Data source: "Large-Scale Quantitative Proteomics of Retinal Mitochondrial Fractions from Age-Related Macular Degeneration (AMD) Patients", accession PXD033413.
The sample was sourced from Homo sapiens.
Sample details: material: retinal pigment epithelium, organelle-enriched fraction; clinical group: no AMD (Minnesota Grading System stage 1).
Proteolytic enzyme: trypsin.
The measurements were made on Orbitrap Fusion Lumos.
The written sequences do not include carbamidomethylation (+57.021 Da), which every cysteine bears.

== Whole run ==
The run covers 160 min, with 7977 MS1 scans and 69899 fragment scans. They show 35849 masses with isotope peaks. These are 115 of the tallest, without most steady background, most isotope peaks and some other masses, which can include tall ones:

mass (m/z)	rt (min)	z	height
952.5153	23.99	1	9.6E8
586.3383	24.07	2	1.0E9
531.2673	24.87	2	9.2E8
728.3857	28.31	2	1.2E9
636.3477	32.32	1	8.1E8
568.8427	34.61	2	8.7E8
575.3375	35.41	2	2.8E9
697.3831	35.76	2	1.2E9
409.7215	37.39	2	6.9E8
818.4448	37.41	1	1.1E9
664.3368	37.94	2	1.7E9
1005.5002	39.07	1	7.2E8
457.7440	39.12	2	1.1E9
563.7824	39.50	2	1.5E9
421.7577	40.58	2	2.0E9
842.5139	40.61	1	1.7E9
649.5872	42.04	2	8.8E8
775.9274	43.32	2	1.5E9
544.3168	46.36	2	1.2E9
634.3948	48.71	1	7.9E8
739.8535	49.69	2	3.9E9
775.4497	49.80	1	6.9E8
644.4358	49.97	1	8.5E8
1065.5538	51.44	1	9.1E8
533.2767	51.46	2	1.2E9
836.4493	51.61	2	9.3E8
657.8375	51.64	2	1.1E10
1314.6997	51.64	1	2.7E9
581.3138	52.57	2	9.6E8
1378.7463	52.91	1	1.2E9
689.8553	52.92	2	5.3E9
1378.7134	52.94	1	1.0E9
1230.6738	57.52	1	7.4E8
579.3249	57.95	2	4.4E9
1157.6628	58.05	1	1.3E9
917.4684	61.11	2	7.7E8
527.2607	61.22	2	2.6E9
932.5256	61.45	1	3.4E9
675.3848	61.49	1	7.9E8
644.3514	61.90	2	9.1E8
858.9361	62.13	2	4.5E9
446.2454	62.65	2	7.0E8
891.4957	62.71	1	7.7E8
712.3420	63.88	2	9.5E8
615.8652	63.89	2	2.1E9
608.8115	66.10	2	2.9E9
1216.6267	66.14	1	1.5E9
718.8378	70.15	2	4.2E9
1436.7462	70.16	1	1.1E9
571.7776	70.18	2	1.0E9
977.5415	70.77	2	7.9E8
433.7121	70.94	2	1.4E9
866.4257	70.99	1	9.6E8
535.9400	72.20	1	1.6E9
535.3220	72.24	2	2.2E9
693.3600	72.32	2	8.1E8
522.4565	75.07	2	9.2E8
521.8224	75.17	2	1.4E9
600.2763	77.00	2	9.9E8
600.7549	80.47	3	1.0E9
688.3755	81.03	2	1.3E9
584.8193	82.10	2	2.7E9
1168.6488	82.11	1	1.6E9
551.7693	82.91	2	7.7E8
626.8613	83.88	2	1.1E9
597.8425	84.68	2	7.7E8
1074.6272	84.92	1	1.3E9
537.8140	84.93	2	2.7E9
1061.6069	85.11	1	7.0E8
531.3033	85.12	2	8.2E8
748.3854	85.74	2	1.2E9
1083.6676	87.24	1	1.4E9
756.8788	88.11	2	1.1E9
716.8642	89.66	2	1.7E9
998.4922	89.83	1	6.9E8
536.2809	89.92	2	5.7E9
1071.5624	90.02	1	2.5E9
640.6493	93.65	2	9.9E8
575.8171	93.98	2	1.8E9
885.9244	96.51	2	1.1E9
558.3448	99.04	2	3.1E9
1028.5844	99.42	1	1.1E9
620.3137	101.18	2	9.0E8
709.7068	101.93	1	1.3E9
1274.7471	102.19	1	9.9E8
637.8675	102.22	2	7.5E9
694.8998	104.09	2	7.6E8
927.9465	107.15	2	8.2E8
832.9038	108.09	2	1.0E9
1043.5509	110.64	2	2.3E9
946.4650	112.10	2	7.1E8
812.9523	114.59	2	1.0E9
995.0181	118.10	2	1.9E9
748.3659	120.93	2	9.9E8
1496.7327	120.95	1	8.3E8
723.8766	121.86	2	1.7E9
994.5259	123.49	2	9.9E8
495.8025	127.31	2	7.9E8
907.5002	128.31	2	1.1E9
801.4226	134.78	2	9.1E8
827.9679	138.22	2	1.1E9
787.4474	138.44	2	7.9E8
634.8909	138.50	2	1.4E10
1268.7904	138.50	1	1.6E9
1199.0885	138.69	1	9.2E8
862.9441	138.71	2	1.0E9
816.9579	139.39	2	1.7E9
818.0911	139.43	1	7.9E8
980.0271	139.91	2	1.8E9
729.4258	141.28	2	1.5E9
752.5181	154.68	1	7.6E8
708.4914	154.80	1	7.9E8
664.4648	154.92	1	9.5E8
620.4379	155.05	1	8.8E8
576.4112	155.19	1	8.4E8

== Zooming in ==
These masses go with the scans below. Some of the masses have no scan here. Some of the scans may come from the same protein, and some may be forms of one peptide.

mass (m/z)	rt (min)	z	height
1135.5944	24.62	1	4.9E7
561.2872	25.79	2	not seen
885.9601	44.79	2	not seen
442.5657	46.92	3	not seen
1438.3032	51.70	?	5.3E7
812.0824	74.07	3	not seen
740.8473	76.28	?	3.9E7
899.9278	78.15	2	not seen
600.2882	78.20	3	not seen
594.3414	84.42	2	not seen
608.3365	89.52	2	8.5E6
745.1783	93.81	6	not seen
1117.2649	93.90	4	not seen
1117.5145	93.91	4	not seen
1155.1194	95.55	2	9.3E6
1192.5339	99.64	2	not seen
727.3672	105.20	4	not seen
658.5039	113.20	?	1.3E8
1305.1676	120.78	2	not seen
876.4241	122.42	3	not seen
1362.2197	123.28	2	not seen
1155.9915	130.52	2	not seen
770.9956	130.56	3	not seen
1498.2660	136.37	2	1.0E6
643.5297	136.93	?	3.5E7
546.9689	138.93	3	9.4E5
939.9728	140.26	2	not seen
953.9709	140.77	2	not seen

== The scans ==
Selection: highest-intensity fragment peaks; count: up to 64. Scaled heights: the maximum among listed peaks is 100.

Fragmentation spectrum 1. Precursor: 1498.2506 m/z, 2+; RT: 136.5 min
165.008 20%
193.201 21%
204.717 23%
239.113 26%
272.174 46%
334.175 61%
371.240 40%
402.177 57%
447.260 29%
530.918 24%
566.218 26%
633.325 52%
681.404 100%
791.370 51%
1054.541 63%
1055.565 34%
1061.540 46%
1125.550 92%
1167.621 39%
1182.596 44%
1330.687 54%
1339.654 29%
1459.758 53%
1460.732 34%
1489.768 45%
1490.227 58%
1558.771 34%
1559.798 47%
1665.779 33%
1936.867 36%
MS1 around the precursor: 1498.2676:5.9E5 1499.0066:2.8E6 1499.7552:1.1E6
What each peak is: 272.174 -> y2, 371.240 -> y3, 681.404 -> y6, 1054.541 -> y9, 1167.621 -> y10, 1330.687 -> y11, 1459.758 -> y12, 1125.550 -> y19 2+, 334.175 -> b3, 447.260 -> b4, 633.325 -> b6, 1665.779 -> b15
Interpretation: AVYLGELPHDQDVVEYIMNQPNVVPR
Posterior probability: 90%

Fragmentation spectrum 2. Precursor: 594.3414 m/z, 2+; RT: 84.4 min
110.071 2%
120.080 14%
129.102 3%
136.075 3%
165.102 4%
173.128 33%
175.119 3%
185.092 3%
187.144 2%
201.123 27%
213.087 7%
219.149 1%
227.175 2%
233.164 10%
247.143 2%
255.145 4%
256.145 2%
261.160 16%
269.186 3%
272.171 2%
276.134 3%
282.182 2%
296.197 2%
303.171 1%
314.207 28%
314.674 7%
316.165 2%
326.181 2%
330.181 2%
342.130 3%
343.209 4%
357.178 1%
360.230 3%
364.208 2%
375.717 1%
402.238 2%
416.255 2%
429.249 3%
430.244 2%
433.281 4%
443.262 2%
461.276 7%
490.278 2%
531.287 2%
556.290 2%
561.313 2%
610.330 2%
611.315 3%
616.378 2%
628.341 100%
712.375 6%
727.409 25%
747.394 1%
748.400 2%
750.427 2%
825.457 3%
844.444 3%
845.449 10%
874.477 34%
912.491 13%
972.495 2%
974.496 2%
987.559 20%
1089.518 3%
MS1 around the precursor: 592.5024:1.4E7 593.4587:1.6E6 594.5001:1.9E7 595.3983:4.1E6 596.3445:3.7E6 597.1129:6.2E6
What each peak is: 175.119 -> y1, 272.171 -> y2, 343.209 -> y3, 430.244 -> y4, 531.287 -> y5, 628.341 -> y6, 314.674 -> y6 2+, 727.409 -> y7, 364.208 -> y7 2+, 874.477 -> y8, 987.559 -> y9, 201.123 -> b2, 314.207 -> b3, 461.276 -> b4, 255.145 -> y2-NH3, 326.181 -> y3-NH3, 610.330 -> y6-H2O, 611.315 -> y6-NH3, 296.197 -> b3-H2O, 443.262 -> b4-H2O, 173.128 -> a2, 433.281 -> a4, 219.149 -> int(FV-CO), 227.175 -> int(IL), 233.164 -> int(LF-CO), 247.143 -> int(FV), 261.160 -> int(LF), 357.178 -> int(PTSA), 360.230 -> int(LFV), 120.080 -> imm. F
Interpretation: SILFVPTSAPR
Posterior probability: 99%

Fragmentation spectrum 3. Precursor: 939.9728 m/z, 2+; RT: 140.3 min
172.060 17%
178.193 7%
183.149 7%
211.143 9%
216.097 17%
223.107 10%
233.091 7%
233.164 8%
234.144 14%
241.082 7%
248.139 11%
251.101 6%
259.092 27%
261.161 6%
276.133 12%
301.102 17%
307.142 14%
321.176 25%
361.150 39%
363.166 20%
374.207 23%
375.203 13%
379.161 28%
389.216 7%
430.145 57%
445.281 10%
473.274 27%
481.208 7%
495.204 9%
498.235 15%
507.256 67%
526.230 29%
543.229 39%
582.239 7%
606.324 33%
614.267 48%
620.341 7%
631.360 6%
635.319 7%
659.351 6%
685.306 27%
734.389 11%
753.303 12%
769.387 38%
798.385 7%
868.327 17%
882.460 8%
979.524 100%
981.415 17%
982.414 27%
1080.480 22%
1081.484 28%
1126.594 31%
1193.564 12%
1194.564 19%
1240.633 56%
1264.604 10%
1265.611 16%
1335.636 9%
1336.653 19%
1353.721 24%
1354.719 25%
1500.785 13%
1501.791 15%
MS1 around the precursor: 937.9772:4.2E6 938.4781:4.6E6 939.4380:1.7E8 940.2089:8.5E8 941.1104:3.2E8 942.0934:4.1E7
What each peak is: 234.144 -> y2, 321.176 -> y3, 507.256 -> y4, 606.324 -> y5, 769.387 -> y6, 979.524 -> y8, 1126.594 -> y9, 1240.633 -> y10, 1353.721 -> y11, 1500.785 -> y12, 251.101 -> b2, 379.161 -> b3, 526.230 -> b4, 233.091 -> b2-H2O, 361.150 -> b3-H2O, 223.107 -> a2, 498.235 -> a4, 183.149 -> int(PI-CO), 211.143 -> int(PI), 216.097 -> int(SQ), 233.164 -> int(FI-CO), 248.139 -> int(QF-CO), 261.161 -> int(FI), 276.133 -> int(QF), 363.166 -> int(SQF), 374.207 -> int(PIY), 375.203 -> int(FIN), 389.216 -> int(QFI), 473.274 -> int(PIYV), 659.351 -> int(PIYVW), 1354.719 -> y11 13C, 1501.791 -> y12 13C
Interpretation: YSQFINFPIYVWSSK
Posterior probability: 99%

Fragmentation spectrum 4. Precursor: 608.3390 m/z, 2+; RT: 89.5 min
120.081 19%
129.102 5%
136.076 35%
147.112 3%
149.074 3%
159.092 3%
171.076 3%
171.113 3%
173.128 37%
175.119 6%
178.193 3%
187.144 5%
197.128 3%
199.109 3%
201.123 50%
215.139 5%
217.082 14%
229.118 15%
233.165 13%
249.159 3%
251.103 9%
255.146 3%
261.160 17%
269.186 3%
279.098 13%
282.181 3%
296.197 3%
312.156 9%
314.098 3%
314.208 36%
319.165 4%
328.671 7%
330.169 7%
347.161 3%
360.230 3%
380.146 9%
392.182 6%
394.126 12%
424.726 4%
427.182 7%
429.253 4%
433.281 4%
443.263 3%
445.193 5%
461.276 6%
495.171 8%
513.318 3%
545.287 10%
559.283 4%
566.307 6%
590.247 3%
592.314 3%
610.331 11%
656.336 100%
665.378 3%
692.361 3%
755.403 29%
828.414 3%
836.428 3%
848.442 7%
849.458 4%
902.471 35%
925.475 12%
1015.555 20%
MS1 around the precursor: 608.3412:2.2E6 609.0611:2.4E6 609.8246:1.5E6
Relative to scan 2, this peptide measures about 28.00 Da heavier. Recurring here: scan 2's b2, b3, b4 and y1. Shifted by that mass, divided by the ion's charge: that scan's y5 to 559.283, y6 to 656.336, y6 2+ to 328.671, y7 to 755.403, y8 to 902.471.
What each peak is: 175.119 -> y1, 559.283 -> y5, 656.336 -> y6, 328.671 -> y6 2+, 755.403 -> y7, 902.471 -> y8, 1015.555 -> y9, 201.123 -> b2, 314.208 -> b3, 461.276 -> b4, 255.146 -> y2-NH3, 296.197 -> b3-H2O, 443.263 -> b4-H2O, 173.128 -> a2, 433.281 -> a4, 171.113 -> int(PT-CO), 197.128 -> int(VP), 199.109 -> int(PT), 217.082 -> int(TS[Formyl]), 233.165 -> int(LF-CO), 261.160 -> int(LF), 360.230 -> int(LFV), 120.081 -> imm. F
Interpretation: SILFVPTS[Formyl]APR
Posterior probability: 60%
Also possible: SILFVPT[Formyl]SAPR 25%
Too few site-determining ions to place the modification firmly.

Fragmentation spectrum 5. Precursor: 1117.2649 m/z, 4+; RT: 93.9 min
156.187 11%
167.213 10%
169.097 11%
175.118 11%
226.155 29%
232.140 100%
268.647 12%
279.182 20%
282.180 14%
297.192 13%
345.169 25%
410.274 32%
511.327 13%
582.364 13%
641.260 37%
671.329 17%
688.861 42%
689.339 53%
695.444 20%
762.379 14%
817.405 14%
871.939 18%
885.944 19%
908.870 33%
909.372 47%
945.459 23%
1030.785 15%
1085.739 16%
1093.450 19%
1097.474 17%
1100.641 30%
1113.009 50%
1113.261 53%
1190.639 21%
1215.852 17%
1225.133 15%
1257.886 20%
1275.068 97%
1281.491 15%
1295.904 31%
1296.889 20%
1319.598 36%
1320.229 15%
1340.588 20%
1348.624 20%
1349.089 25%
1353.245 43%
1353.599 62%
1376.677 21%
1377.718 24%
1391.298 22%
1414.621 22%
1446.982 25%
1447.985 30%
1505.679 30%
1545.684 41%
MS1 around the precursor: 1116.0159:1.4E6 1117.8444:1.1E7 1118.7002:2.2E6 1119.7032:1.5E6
What each peak is: 175.118 -> y1, 232.140 -> y2, 689.339 -> y6, 345.169 -> y6 2+, 1281.491 -> y11, 641.260 -> y11 2+, 908.870 -> y15 2+, 1275.068 -> y21 2+, 1348.624 -> y22 2+, 1545.684 -> y25 2+, 1030.785 -> y25 3+, 1257.886 -> y32 3+, 226.155 -> b2, 297.192 -> b3, 410.274 -> b4, 511.327 -> b5, 582.364 -> b6, 695.444 -> b7, 1190.639 -> b12, 688.861 -> b14 2+, 817.405 -> b16 2+, 885.944 -> b17 2+, 671.329 -> y6-H2O, 279.182 -> b3-H2O, 1113.009 -> prec-NH3 4+, 169.097 -> int(PA), 282.180 -> int(PAL), 909.372 -> y15 2+ 13C, 1113.261 -> prec-NH3 4+ 13C
Interpretation: KPALTAIEGTAHGEPCHFPFLFLDKEYDECTSDGREDGR
Posterior probability: 90%

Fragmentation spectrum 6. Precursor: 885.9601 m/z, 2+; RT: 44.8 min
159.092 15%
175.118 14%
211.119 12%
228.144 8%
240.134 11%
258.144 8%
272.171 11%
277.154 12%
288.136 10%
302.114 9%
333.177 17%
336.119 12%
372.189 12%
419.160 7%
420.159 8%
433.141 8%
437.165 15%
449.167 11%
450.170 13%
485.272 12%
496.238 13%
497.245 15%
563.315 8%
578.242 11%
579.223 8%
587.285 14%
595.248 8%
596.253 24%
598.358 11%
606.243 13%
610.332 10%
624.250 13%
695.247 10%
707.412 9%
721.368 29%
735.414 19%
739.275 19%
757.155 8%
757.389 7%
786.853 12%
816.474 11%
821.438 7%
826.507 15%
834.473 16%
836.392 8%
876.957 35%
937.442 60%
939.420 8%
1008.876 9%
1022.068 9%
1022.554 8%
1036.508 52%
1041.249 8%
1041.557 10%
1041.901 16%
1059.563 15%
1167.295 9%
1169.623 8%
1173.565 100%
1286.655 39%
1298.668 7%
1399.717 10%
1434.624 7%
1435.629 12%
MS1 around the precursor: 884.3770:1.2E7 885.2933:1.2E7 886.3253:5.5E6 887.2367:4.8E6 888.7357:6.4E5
What each peak is: 175.118 -> y1, 721.368 -> y7, 836.392 -> y8, 937.442 -> y9, 1036.508 -> y10, 1173.565 -> y11, 587.285 -> y11 2+, 1286.655 -> y12, 1399.717 -> y13, 757.389 -> y14 2+, 821.438 -> y15 2+, 258.144 -> b2, 372.189 -> b3, 485.272 -> b4, 598.358 -> b5, 735.414 -> b6, 834.473 -> b7, 240.134 -> b2-H2O, 816.474 -> b7-H2O, 876.957 -> prec-H2O 2+, 288.136 -> int(VGM)
Interpretation: EKNLLHVTDTGVGMTR
Posterior probability: 99%

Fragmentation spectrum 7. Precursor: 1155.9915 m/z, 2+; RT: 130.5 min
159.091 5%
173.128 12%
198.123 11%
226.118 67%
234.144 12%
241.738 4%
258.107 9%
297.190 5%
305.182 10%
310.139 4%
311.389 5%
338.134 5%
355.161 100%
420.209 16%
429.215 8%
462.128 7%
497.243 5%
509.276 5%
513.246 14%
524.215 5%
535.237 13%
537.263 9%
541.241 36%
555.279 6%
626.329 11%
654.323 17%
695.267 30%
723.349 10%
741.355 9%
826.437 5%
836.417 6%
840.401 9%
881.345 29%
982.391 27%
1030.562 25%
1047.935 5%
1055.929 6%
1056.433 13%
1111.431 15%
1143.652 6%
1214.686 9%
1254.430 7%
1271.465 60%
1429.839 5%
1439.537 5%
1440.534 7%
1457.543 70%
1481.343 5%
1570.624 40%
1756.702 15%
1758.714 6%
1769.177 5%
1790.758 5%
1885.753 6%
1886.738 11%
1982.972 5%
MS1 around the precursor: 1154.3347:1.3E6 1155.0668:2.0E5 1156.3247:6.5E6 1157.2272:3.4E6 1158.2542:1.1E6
What each peak is: 234.144 -> y2, 305.182 -> y3, 420.209 -> y4, 535.237 -> y5, 695.267 -> y6, 881.345 -> y7, 982.391 -> y8, 1111.431 -> y9, 1271.465 -> y10, 1457.543 -> y11, 1570.624 -> y12, 1756.702 -> y13, 1885.753 -> y14, 1055.929 -> y16 2+, 555.279 -> b5, 741.355 -> b6, 1254.430 -> y10-NH3, 1439.537 -> y11-H2O, 537.263 -> b5-H2O, 723.349 -> b6-H2O, 173.128 -> a2, 198.123 -> int(PQ-CO), 226.118 -> int(PQ), 258.107 -> int(QE), 355.161 -> int(PQE), 429.215 -> int(EWL), 462.128 -> int(CDDA), 541.241 -> int(PQEW), 654.323 -> int(PQEWL), 840.401 -> int(PQEWLW), 159.091 -> imm. W, 1056.433 -> y16 2+ 13C, 1440.534 -> y11-H2O 13C
Interpretation: SLPQEWLWCETWCDDASK
Posterior probability: 99%

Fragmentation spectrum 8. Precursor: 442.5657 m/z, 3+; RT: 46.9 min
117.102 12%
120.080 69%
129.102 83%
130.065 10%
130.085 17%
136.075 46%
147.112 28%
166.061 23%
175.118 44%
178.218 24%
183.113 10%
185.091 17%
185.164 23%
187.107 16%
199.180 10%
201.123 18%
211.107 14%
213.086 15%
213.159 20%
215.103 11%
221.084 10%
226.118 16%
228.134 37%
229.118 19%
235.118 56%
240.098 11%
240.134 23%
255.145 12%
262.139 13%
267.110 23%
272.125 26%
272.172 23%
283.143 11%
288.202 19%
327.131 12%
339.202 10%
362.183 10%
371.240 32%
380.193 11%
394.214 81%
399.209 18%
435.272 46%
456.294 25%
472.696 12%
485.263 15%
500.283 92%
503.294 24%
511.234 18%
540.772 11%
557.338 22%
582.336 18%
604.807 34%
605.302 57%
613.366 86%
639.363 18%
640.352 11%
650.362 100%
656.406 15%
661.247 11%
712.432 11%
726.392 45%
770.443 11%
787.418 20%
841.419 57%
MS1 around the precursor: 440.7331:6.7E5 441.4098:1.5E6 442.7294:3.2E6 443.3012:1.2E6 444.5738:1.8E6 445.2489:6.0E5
What each peak is: 175.118 -> y1, 288.202 -> y2, 435.272 -> y3, 582.336 -> y4, 639.363 -> y5, 726.392 -> y6, 841.419 -> y7, 228.134 -> b2, 540.772 -> y9-H2O 2+, 604.807 -> y10-H2O 2+, 605.302 -> y10-NH3 2+, 211.107 -> b2-NH3, 511.234 -> b9-NH3 2+, 120.080 -> imm. F
Interpretation: VQEKDSGFFLR
Posterior probability: 99%

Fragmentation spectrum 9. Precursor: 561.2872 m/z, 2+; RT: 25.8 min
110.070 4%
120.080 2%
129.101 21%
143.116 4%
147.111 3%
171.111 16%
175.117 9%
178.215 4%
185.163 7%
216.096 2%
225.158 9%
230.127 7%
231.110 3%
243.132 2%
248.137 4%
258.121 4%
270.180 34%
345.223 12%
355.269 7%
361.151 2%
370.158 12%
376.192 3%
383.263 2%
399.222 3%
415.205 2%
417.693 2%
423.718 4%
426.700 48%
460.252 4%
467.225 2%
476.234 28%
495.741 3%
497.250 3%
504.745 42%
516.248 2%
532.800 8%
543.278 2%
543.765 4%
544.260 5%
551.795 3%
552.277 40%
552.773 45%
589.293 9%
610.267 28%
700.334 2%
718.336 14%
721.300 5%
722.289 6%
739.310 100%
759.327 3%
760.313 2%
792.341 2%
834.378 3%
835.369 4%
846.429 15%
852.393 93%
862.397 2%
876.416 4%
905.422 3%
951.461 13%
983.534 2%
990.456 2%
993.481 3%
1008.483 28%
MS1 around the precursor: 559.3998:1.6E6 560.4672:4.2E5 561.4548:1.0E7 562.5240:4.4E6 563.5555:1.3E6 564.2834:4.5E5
What each peak is: 175.117 -> y1, 376.192 -> y3, 610.267 -> y5, 739.310 -> y6, 370.158 -> y6 2+, 852.393 -> y7, 426.700 -> y7 2+, 951.461 -> y8, 476.234 -> y8 2+, 1008.483 -> y9, 504.745 -> y9 2+, 171.111 -> b2, 270.180 -> b3, 383.263 -> b4, 721.300 -> y6-H2O, 722.289 -> y6-NH3, 361.151 -> y6-H2O 2+, 834.378 -> y7-H2O, 835.369 -> y7-NH3, 417.693 -> y7-H2O 2+, 467.225 -> y8-H2O 2+, 495.741 -> y9-H2O 2+, 143.116 -> a2, 355.269 -> a4, 552.277 -> prec-H2O 2+, 552.773 -> prec-NH3 2+, 243.132 -> int(IE), 399.222 -> int(GVIE), 110.070 -> imm. H
Interpretation: LGVIED[Dehydrated]HSNR
Posterior probability: 85%

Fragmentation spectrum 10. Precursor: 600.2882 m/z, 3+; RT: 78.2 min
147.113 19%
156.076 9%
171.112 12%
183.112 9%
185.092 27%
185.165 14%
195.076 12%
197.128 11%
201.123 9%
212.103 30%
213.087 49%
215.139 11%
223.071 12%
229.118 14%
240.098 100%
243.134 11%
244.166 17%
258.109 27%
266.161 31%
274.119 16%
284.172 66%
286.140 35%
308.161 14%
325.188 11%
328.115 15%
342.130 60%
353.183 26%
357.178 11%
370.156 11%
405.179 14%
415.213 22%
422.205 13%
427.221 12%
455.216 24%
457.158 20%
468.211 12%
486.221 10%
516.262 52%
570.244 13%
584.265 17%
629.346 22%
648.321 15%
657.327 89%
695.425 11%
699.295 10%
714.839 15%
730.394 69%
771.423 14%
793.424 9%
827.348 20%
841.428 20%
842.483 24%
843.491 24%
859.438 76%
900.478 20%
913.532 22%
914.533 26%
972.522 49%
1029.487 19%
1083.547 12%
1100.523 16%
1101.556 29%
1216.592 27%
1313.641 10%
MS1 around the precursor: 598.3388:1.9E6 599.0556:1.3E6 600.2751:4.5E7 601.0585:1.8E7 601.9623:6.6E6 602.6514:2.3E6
What each peak is: 147.113 -> y1, 284.172 -> y2, 415.213 -> y3, 516.262 -> y4, 629.346 -> y5, 730.394 -> y6, 859.438 -> y7, 972.522 -> y8, 1101.556 -> y9, 1216.592 -> y10, 1313.641 -> y11, 657.327 -> y11 2+, 714.839 -> y12 2+, 258.109 -> b2, 486.221 -> b4, 827.348 -> b7, 266.161 -> y2-H2O, 841.428 -> y7-H2O, 1083.547 -> y9-H2O, 648.321 -> y11-H2O 2+, 240.098 -> b2-H2O, 353.183 -> b3-H2O, 468.211 -> b4-H2O, 185.092 -> int(DP-CO), 197.128 -> int(TI-H2O), 201.123 -> int(LD-CO), 213.087 -> int(DP), 215.139 -> int(TI), 229.118 -> int(LD), 243.134 -> int(EL), 328.115 -> int(DPD), 342.130 -> int(PDE), 370.156 -> int(TMH), 455.216 -> int(PDEL), 457.158 -> int(DPDE)
Interpretation: EQLDPDELETITMHK
Posterior probability: 99%
Probably mixed in: DGLAFNALIHK, 2+, precursor 599.83. Ions: 286.140 -> b3, 357.178 -> b4, 695.425 -> y6, 913.532 -> y8

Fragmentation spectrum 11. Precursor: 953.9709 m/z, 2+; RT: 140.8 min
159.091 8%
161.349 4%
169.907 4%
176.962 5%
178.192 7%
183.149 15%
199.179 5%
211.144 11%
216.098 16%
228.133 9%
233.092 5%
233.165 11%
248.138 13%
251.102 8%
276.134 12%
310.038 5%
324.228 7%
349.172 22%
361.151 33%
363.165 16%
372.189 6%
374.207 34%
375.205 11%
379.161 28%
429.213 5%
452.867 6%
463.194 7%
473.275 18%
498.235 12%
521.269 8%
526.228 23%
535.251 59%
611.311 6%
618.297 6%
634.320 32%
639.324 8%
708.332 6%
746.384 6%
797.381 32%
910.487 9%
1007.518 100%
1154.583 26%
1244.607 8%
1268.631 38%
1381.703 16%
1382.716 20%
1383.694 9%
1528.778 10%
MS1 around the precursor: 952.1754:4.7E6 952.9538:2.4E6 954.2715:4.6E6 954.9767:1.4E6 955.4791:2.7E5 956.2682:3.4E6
What each peak is: 349.172 -> y3, 535.251 -> y4, 634.320 -> y5, 797.381 -> y6, 1007.518 -> y8, 1154.583 -> y9, 1268.631 -> y10, 1381.703 -> y11, 1528.778 -> y12, 251.102 -> b2, 379.161 -> b3, 526.228 -> b4, 233.092 -> b2-H2O, 361.151 -> b3-H2O, 498.235 -> a4, 183.149 -> int(PI-CO), 211.144 -> int(PI), 216.098 -> int(SQ), 228.133 -> int(IN), 248.138 -> int(QF-CO), 276.134 -> int(QF), 363.165 -> int(SQF), 374.207 -> int(PIY), 375.205 -> int(FIN), 473.275 -> int(PIYV), 746.384 -> int(PIYVWS), 159.091 -> imm. W, 1382.716 -> y11 13C
Interpretation: YSQFINFPIYVWSS[Formyl]K
Posterior probability: 45%
Also possible: YSQFINFPIYVWS[Formyl]SK 45%
Too few site-determining ions to place the modification firmly.

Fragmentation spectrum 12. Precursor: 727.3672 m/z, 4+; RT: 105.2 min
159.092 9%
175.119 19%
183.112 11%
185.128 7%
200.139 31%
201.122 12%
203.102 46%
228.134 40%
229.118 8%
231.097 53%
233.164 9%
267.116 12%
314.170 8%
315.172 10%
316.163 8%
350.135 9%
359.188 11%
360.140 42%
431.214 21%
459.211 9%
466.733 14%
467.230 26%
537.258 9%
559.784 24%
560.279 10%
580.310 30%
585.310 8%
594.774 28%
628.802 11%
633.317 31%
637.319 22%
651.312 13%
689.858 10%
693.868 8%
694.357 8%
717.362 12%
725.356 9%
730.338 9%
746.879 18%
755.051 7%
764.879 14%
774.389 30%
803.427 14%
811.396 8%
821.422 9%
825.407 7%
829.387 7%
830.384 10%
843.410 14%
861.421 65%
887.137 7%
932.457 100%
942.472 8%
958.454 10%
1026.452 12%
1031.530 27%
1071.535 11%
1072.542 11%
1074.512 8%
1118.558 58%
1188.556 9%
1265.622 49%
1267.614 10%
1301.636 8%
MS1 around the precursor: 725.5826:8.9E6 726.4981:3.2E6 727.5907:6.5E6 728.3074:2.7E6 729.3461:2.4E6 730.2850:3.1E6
What each peak is: 175.119 -> y1, 467.230 -> y3, 580.310 -> y4, 717.362 -> y5, 359.188 -> y5 2+, 774.389 -> y6, 861.421 -> y7, 431.214 -> y7 2+, 932.457 -> y8, 466.733 -> y8 2+, 1031.530 -> y9, 1118.558 -> y10, 559.784 -> y10 2+, 1265.622 -> y11, 633.317 -> y11 2+, 689.858 -> y12 2+, 746.879 -> y13 2+, 803.427 -> y14 2+, 231.097 -> b2, 360.140 -> b3, 459.211 -> b4, 830.384 -> b7, 537.258 -> b9 2+, 1188.556 -> b10, 594.774 -> b10 2+, 1301.636 -> b11, 651.312 -> b11 2+, 764.879 -> b13 2+, 821.422 -> b14 2+, 843.410 -> y7-H2O, 203.102 -> a2, 200.139 -> int(IN-CO), 201.122 -> int(EV-CO), 228.134 -> int(IN), 229.118 -> int(EV)
Interpretation: TEEVKQDKDDIINIFSVASGHLYER
Posterior probability: 99%

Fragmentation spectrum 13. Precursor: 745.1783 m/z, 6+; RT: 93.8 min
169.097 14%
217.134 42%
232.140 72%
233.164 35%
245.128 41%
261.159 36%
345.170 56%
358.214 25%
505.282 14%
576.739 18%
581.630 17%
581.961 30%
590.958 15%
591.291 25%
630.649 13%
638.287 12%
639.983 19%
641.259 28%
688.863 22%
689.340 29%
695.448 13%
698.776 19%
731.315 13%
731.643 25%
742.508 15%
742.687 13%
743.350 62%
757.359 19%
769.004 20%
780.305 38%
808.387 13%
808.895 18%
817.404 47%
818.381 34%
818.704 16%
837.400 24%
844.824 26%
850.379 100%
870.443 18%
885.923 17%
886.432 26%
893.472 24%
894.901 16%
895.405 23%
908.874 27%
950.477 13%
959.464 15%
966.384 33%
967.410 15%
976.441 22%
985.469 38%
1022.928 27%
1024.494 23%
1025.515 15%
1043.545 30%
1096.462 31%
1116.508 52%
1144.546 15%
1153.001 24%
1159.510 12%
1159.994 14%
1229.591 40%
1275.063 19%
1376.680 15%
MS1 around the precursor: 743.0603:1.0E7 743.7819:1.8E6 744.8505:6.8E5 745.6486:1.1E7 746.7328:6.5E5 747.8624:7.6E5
Same neutral mass as scan 5, at another charge and at about the same time. The peaks in common include that scan's b14 2+, b16 2+, y2, y6, y6 2+, y11 2+, y15 2+ and y21 2+.
What each peak is: 232.140 -> y2, 689.340 -> y6, 345.170 -> y6 2+, 576.739 -> y10 2+, 641.259 -> y11 2+, 698.776 -> y12 2+, 780.305 -> y13 2+, 844.824 -> y14 2+, 908.874 -> y15 2+, 966.384 -> y16 2+, 1022.928 -> y17 2+, 1096.462 -> y18 2+, 731.315 -> y18 3+, 1153.001 -> y19 2+, 769.004 -> y19 3+, 1275.063 -> y21 2+, 850.379 -> y21 3+, 695.448 -> b7, 688.863 -> b14 2+, 817.404 -> b16 2+, 885.923 -> b17 2+, 590.958 -> b17 3+, 959.464 -> b18 2+, 639.983 -> b18 3+, 808.895 -> b16-NH3 2+, 169.097 -> int(PA), 217.134 -> int(FP-CO), 245.128 -> int(FP), 358.214 -> int(PFL), 591.291 -> b17 3+ 13C, 731.643 -> y18 3+ 13C, 886.432 -> b17 2+ 13C
Interpretation: KPALTAIEGTAHGEPCHFPFLFLDKEYDECTSDGREDGR
Posterior probability: 90%
Probably mixed in: IFLMDLNEQNPR, 2+, precursor 745.38. Ions: 261.159 -> b2, 505.282 -> b4, 757.359 -> y6, 870.443 -> y7, 985.469 -> y8, 1116.508 -> y9, 1229.591 -> y10

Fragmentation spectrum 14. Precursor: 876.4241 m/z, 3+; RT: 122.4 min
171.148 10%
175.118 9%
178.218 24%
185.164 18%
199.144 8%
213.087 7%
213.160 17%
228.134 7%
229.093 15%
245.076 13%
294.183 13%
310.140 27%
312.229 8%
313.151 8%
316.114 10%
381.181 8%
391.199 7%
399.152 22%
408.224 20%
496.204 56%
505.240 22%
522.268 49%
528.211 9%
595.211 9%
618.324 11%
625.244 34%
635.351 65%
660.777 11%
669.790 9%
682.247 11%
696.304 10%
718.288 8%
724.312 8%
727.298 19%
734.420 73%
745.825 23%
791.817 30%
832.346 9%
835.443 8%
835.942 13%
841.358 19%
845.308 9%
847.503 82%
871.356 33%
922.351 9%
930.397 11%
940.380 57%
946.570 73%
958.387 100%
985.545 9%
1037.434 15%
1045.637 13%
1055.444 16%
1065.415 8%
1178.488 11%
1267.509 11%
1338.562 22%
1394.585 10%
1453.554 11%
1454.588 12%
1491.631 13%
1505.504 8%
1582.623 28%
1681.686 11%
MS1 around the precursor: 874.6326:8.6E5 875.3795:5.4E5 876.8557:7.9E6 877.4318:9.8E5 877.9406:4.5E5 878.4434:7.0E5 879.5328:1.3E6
What each peak is: 294.183 -> y2, 408.224 -> y3, 522.268 -> y4, 635.351 -> y5, 734.420 -> y6, 847.503 -> y7, 946.570 -> y8, 1045.637 -> y9, 835.443 -> y15 2+, 871.356 -> b8, 958.387 -> b9, 1055.444 -> b10, 1267.509 -> b12, 1338.562 -> b13, 669.790 -> b13 2+, 727.298 -> b14 2+, 1582.623 -> b15, 791.817 -> b15 2+, 1681.686 -> b16, 841.358 -> b16 2+, 391.199 -> y3-NH3, 505.240 -> y4-NH3, 618.324 -> y5-NH3, 940.380 -> b9-H2O, 1037.434 -> b10-H2O, 660.777 -> b13-H2O 2+, 718.288 -> b14-H2O 2+, 832.346 -> b16-H2O 2+, 930.397 -> a9, 171.148 -> int(VV-CO), 185.164 -> int(VI-CO), 199.144 -> int(VV), 213.087 -> int(PD), 213.160 -> int(VI), 228.134 -> int(LN), 229.093 -> int(NN), 245.076 -> int(DE), 310.140 -> int(PPD), 312.229 -> int(VVI), 316.114 -> int(ADE), 399.152 -> int(PDAD), 496.204 -> int(PPDAD), 625.244 -> int(PPDADE), 835.942 -> y15 2+ 13C
Interpretation: IYSHD[Dehydrated]GTDSPPDADEVVIVLNNFK
Posterior probability: 35%
Also possible: IYSHDGTD[Dehydrated]SPPDADEVVIVLNNFK 30%; IYSHDGT[Dehydrated]DSPPDADEVVIVLNNFK 10%; IYS[Dehydrated]HDGTDSPPDADEVVIVLNNFK 10%
Too few site-determining ions to place the modification firmly.

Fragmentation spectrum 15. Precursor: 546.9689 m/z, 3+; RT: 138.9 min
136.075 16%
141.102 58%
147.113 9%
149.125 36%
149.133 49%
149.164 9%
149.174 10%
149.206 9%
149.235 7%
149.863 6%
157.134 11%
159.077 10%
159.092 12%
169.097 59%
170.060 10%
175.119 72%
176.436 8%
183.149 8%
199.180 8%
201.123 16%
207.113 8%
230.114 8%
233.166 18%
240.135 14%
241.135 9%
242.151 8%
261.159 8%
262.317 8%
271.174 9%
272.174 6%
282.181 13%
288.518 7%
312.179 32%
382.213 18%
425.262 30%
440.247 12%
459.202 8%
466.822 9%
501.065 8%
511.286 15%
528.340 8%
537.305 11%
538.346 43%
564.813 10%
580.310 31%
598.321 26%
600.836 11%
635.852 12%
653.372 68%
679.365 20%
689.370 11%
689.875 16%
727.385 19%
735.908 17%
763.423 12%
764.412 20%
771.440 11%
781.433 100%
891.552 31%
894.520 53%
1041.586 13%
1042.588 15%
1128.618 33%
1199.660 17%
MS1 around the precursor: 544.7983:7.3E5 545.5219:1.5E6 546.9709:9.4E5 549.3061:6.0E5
What each peak is: 175.119 -> y1, 312.179 -> y2, 425.262 -> y3, 538.346 -> y4, 653.372 -> y5, 781.433 -> y6, 894.520 -> y7, 1041.586 -> y8, 1128.618 -> y9, 564.813 -> y9 2+, 1199.660 -> y10, 635.852 -> y11 2+, 679.365 -> y12 2+, 735.908 -> y13 2+, 169.097 -> b2, 282.181 -> b3, 440.247 -> b5, 511.286 -> b6, 598.321 -> b7, 763.423 -> y6-H2O, 764.412 -> y6-NH3, 382.213 -> y6-H2O 2+, 580.310 -> b7-H2O, 727.385 -> b8-H2O, 141.102 -> a2, 159.077 -> int(SA), 201.123 -> int(IS), 230.114 -> int(SAA), 233.166 -> int(FL-CO), 242.151 -> int(LQ), 261.159 -> int(FL), 1042.588 -> y8 13C
Interpretation: PAISAASFLQDLIHR
Posterior probability: 99%

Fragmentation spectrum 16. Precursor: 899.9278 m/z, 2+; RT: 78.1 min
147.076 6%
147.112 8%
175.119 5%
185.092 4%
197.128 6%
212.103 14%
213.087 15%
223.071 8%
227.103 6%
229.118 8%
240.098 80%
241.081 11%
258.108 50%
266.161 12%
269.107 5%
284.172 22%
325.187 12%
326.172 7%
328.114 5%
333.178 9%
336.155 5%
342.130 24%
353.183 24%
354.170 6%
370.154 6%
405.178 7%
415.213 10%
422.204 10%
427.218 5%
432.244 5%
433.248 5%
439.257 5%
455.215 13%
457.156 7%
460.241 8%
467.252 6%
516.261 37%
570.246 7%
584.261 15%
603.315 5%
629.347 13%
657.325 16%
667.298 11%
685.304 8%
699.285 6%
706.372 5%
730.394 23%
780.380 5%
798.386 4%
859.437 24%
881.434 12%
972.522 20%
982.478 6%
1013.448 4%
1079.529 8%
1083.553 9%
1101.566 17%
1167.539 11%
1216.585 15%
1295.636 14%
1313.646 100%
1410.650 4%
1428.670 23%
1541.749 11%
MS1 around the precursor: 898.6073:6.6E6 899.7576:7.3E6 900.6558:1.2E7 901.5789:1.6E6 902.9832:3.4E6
The same neutral mass as scan 10, at another charge and at about the same time. Recurring here: that scan's y5, y6, y7, y8, y9, y10, y11 and y11 2+.
What each peak is: 147.112 -> y1, 284.172 -> y2, 415.213 -> y3, 516.261 -> y4, 629.347 -> y5, 730.394 -> y6, 859.437 -> y7, 972.522 -> y8, 1101.566 -> y9, 1216.585 -> y10, 1313.646 -> y11, 657.325 -> y11 2+, 1428.670 -> y12, 1541.749 -> y13, 258.108 -> b2, 266.161 -> y2-H2O, 1083.553 -> y9-H2O, 1295.636 -> y11-H2O, 1410.650 -> y12-H2O, 240.098 -> b2-H2O, 241.081 -> b2-NH3, 353.183 -> b3-H2O, 354.170 -> b3-NH3, 185.092 -> int(DP-CO), 213.087 -> int(DP), 229.118 -> int(LD), 269.107 -> int(MH), 326.172 -> int(LDP), 328.114 -> int(DPD), 342.130 -> int(PDE), 370.154 -> int(TMH), 455.215 -> int(PDEL), 457.156 -> int(DPDE), 584.261 -> int(PDELE), 685.304 -> int(PDELET)
Interpretation: EQLDPDELETITMHK
Posterior probability: 99%

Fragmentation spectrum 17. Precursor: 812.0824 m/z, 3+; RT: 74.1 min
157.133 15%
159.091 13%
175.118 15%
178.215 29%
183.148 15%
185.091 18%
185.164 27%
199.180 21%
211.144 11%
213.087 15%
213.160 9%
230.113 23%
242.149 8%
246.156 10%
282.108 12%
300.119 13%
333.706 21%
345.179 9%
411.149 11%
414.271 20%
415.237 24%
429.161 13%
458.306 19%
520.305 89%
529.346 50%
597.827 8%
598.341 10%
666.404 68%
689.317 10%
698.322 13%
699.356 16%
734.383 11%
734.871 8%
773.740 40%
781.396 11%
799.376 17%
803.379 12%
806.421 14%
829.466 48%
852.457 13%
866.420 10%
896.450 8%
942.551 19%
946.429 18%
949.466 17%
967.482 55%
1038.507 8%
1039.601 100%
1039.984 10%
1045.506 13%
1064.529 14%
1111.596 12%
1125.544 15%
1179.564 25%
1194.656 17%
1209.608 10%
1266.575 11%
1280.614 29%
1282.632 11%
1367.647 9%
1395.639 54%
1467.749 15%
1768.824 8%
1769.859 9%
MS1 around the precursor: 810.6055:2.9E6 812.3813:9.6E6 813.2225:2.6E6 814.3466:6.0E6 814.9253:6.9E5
What each peak is: 175.118 -> y1, 246.156 -> y2, 458.306 -> y4, 529.346 -> y5, 666.404 -> y6, 333.706 -> y6 2+, 829.466 -> y7, 415.237 -> y7 2+, 942.551 -> y8, 1039.601 -> y9, 520.305 -> y9 2+, 1467.749 -> y13, 734.383 -> y13 2+, 773.740 -> y21 3+, 213.087 -> b2, 300.119 -> b3, 429.161 -> b4, 967.482 -> b9, 1064.529 -> b10, 1179.564 -> b11, 1395.639 -> b13, 698.322 -> b13 2+, 1768.824 -> b16, 1038.507 -> b19 2+, 282.108 -> b3-H2O, 411.149 -> b4-H2O, 949.466 -> b9-H2O, 689.317 -> b13-H2O 2+, 185.091 -> a2, 1367.647 -> a13, 183.148 -> int(PL-CO), 185.164 -> int(VI-CO), 211.144 -> int(PL), 213.160 -> int(VI)
Interpretation: DPSEARPLTPDSEPLYHAVIAR
Posterior probability: 99%

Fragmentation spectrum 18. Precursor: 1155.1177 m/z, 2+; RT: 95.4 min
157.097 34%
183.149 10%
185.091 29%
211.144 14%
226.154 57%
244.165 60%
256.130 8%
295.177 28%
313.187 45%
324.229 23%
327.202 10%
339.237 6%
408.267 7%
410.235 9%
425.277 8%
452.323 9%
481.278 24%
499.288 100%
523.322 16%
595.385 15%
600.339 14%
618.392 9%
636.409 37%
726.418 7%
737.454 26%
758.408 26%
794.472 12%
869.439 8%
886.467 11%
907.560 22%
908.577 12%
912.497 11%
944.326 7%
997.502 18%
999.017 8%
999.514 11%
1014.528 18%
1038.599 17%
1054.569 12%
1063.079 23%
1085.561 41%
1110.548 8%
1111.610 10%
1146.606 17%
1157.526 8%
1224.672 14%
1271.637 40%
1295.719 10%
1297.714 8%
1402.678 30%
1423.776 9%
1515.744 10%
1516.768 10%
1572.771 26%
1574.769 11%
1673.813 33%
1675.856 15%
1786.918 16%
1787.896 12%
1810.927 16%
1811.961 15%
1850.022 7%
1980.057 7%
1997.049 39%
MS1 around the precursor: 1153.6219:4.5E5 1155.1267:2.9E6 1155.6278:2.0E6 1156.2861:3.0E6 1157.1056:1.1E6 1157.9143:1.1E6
What each peak is: 244.165 -> y2, 499.288 -> y5, 600.339 -> y6, 758.408 -> y8, 886.467 -> y9, 1014.528 -> y10, 1085.561 -> y11, 1271.637 -> y12, 1402.678 -> y13, 1515.744 -> y14, 1572.771 -> y15, 1673.813 -> y16, 1786.918 -> y17, 1997.049 -> y19, 999.017 -> y19 2+, 1063.079 -> y20 2+, 1111.610 -> y21 2+, 185.091 -> b2, 313.187 -> b3, 410.235 -> b4, 523.322 -> b5, 636.409 -> b6, 737.454 -> b7, 794.472 -> b8, 907.560 -> b9, 1038.599 -> b10, 1224.672 -> b11, 1295.719 -> b12, 1423.776 -> b13, 1810.927 -> b17, 226.154 -> y2-H2O, 327.202 -> y3-H2O, 481.278 -> y5-H2O, 869.439 -> y9-NH3, 997.502 -> y10-NH3, 1980.057 -> y19-NH3, 1054.569 -> y20-NH3 2+, 295.177 -> b3-H2O, 618.392 -> b6-H2O, 157.097 -> a2, 1146.606 -> prec-NH3 2+, 183.149 -> int(PL-CO), 211.144 -> int(PL), 256.130 -> int(TPG), 324.229 -> int(PLL), 339.237 -> int(KPL), 425.277 -> int(PLLT), 452.323 -> int(KPLL), 999.514 -> y19 2+ 13C
Interpretation: SPKPLLTGLMWAQQGTTPGTPK
Posterior probability: 99%

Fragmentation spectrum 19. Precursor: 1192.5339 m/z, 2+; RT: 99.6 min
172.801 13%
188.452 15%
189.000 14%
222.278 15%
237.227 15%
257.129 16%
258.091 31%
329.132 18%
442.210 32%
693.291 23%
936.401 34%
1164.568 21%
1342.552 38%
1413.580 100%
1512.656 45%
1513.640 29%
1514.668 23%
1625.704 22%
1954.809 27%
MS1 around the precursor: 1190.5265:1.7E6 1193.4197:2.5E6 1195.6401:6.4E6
What each peak is: 936.401 -> y8, 1342.552 -> y11, 1413.580 -> y12, 1512.656 -> y13, 258.091 -> int(PC), 442.210 -> int(PCAL)
Interpretation: LTESPCALVAS[Formyl]QYGWSGNMER
Posterior probability: 40%

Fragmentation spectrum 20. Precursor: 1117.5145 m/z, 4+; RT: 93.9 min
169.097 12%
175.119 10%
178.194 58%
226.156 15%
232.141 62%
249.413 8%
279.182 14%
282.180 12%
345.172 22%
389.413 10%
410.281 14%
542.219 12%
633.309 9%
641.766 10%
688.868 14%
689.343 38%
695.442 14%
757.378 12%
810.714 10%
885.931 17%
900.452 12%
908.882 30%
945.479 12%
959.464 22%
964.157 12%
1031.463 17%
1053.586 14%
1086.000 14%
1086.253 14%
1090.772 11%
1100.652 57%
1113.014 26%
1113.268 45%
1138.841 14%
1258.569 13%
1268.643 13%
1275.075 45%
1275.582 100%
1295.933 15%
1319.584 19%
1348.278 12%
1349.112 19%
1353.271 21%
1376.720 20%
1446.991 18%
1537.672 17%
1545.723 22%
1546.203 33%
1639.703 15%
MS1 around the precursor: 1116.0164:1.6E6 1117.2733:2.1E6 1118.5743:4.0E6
What each peak is: 175.119 -> y1, 232.141 -> y2, 689.343 -> y6, 345.172 -> y6 2+, 908.882 -> y15 2+, 1275.075 -> y21 2+, 226.156 -> b2, 410.281 -> b4, 695.442 -> b7, 1053.586 -> b11, 1376.720 -> b14, 688.868 -> b14 2+, 885.931 -> b17 2+, 959.464 -> b18 2+, 279.182 -> b3-H2O, 1113.014 -> prec-NH3 4+, 282.180 -> int(PAL), 542.219 -> int(PCHF), 1113.268 -> prec-NH3 4+ 13C, 1275.582 -> y21 2+ 13C
Interpretation: KPALTAIEGTAHGEPCHFPFLFLDKEYDECTSDGREDGR as its M+1 isotope
Posterior probability: 90%

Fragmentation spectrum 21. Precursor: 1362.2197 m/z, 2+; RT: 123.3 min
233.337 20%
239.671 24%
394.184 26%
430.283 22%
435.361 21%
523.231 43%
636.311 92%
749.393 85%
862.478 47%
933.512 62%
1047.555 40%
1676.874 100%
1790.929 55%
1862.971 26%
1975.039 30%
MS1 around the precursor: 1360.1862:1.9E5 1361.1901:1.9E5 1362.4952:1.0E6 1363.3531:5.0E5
What each peak is: 1676.874 -> y15, 1790.929 -> y16, 1975.039 -> y18, 394.184 -> b4, 523.231 -> b5, 636.311 -> b6, 749.393 -> b7, 862.478 -> b8, 933.512 -> b9, 1047.555 -> b10
Interpretation: ANHAELILANPSPVLIYQISSSETR
Posterior probability: 90%

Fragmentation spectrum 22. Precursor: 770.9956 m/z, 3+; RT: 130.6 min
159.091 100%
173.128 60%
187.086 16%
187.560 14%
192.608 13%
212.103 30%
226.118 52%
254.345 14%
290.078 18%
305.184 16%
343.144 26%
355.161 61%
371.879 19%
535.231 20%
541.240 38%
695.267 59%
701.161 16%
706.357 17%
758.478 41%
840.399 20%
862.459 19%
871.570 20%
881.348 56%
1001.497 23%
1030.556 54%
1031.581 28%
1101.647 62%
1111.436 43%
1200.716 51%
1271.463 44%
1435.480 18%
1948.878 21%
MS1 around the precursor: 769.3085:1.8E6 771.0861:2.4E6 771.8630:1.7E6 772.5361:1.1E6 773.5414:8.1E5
The same neutral mass as scan 7, in a different charge state and at about the same time. The peaks in common include that scan's y3, y5, y6, y7, y9 and y10.
What each peak is: 305.184 -> y3, 535.231 -> y5, 695.267 -> y6, 881.348 -> y7, 1111.436 -> y9, 1271.463 -> y10, 173.128 -> a2, 355.161 -> int(PQE), 541.240 -> int(PQEW), 840.399 -> int(PQEWLW), 159.091 -> imm. W
Interpretation: SLPQEWLWCETWCDDASK
Posterior probability: 90%
Probably mixed in: NPMVETLGTVLQLK, 2+, precursor 771.93. Ions: 212.103 -> b2, 343.144 -> b3, 758.478 -> y7, 1101.647 -> y10, 1200.716 -> y11

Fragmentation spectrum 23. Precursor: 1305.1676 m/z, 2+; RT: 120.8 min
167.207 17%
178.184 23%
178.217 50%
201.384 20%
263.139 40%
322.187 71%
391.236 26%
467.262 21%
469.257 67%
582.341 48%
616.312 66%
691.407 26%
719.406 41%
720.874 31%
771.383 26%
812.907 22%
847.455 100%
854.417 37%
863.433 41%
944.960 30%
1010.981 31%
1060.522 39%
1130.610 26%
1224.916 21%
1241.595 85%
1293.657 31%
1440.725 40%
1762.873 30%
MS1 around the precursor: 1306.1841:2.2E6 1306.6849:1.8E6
What each peak is: 263.139 -> y2, 391.236 -> y3, 1762.873 -> y14, 322.187 -> b3, 469.257 -> b4, 582.341 -> b5, 719.406 -> b6, 847.455 -> b7, 1130.610 -> b9, 1293.657 -> b10, 1440.725 -> b11, 720.874 -> b11 2+, 771.383 -> b12 2+, 1010.981 -> b16 2+, 1060.522 -> b17 2+, 812.907 -> b13-H2O 2+, 863.433 -> b14-H2O 2+, 944.960 -> b15-H2O 2+, 691.407 -> a6
Interpretation: AIHFIHQPWYFTTTYNVVKPF
Posterior probability: 99%

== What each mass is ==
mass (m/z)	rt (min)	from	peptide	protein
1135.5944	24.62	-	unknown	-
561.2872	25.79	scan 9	LGVIED[Dehydrated]HSNR	HSP90B1 (or a close relative)
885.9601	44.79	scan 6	EKNLLHVTDTGVGMTR	HSP90B1
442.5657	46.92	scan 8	VQEKDSGFFLR	RLBP1
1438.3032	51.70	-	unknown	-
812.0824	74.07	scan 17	DPSEARPLTPDSEPLYHAVIAR	ARSD
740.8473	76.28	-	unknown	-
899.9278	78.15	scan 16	EQLDPDELETITMHK	UGGT1
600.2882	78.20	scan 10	EQLDPDELETITMHK	UGGT1
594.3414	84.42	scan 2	SILFVPTSAPR	HSP90B1
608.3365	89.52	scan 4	SILFVPTS[Formyl]APR (site uncertain)	HSP90B1
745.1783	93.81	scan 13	KPALTAIEGTAHGEPCHFPFLFLDKEYDECTSDGREDGR	SEL1L
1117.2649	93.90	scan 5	KPALTAIEGTAHGEPCHFPFLFLDKEYDECTSDGREDGR	SEL1L
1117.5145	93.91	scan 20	KPALTAIEGTAHGEPCHFPFLFLDKEYDECTSDGREDGR as its M+1 isotope	SEL1L
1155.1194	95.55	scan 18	SPKPLLTGLMWAQQGTTPGTPK	MOGS
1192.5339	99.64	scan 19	LTESPCALVAS[Formyl]QYGWSGNMER (only a guess)	HSP90B1, if the peptide is right
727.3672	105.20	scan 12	TEEVKQDKDDIINIFSVASGHLYER	UGGT1
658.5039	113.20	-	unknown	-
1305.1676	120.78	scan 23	AIHFIHQPWYFTTTYNVVKPF	RLBP1
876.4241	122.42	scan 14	IYSHD[Dehydrated]GTDSPPDADEVVIVLNNFK (site uncertain)	UGGT1
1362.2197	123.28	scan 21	ANHAELILANPSPVLIYQISSSETR	SQLE
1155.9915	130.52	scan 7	SLPQEWLWCETWCDDASK	UGGT1
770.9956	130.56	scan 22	SLPQEWLWCETWCDDASK	UGGT1
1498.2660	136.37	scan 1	AVYLGELPHDQDVVEYIMNQPNVVPR	UGGT1
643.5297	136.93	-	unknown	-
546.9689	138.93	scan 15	PAISAASFLQDLIHR	SLC39A14
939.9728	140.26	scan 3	YSQFINFPIYVWSSK	HSP90B1
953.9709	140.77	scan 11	YSQFINFPIYVWSS[Formyl]K (site uncertain)	HSP90B1

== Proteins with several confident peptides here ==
- Scans 1, 7, 10, 12, 14, 16 and 22: 5 peptides of UDP-glucose:glycoprotein glucosyltransferase 1 (UGGT1, Q9NYU2). These scans cover residues 644-658, 669-694, 1178-1201, 1245-1269 and 1467-1484 of its 1555 residues.
- Scans 2, 3, 4, 6, 9 and 11: 4 peptides of Endoplasmin (HSP90B1, P14625). These scans cover residues 141-156, 271-285, 385-395 and 494-503 of its 803 residues. 1 of the peptides could also come from a close relative. Scan 19 may belong here too.
- Scans 8 and 23: 2 peptides of Retinaldehyde-binding protein 1 (RLBP1, P12271). These scans cover residues 88-98 and 237-257 of its 317 residues.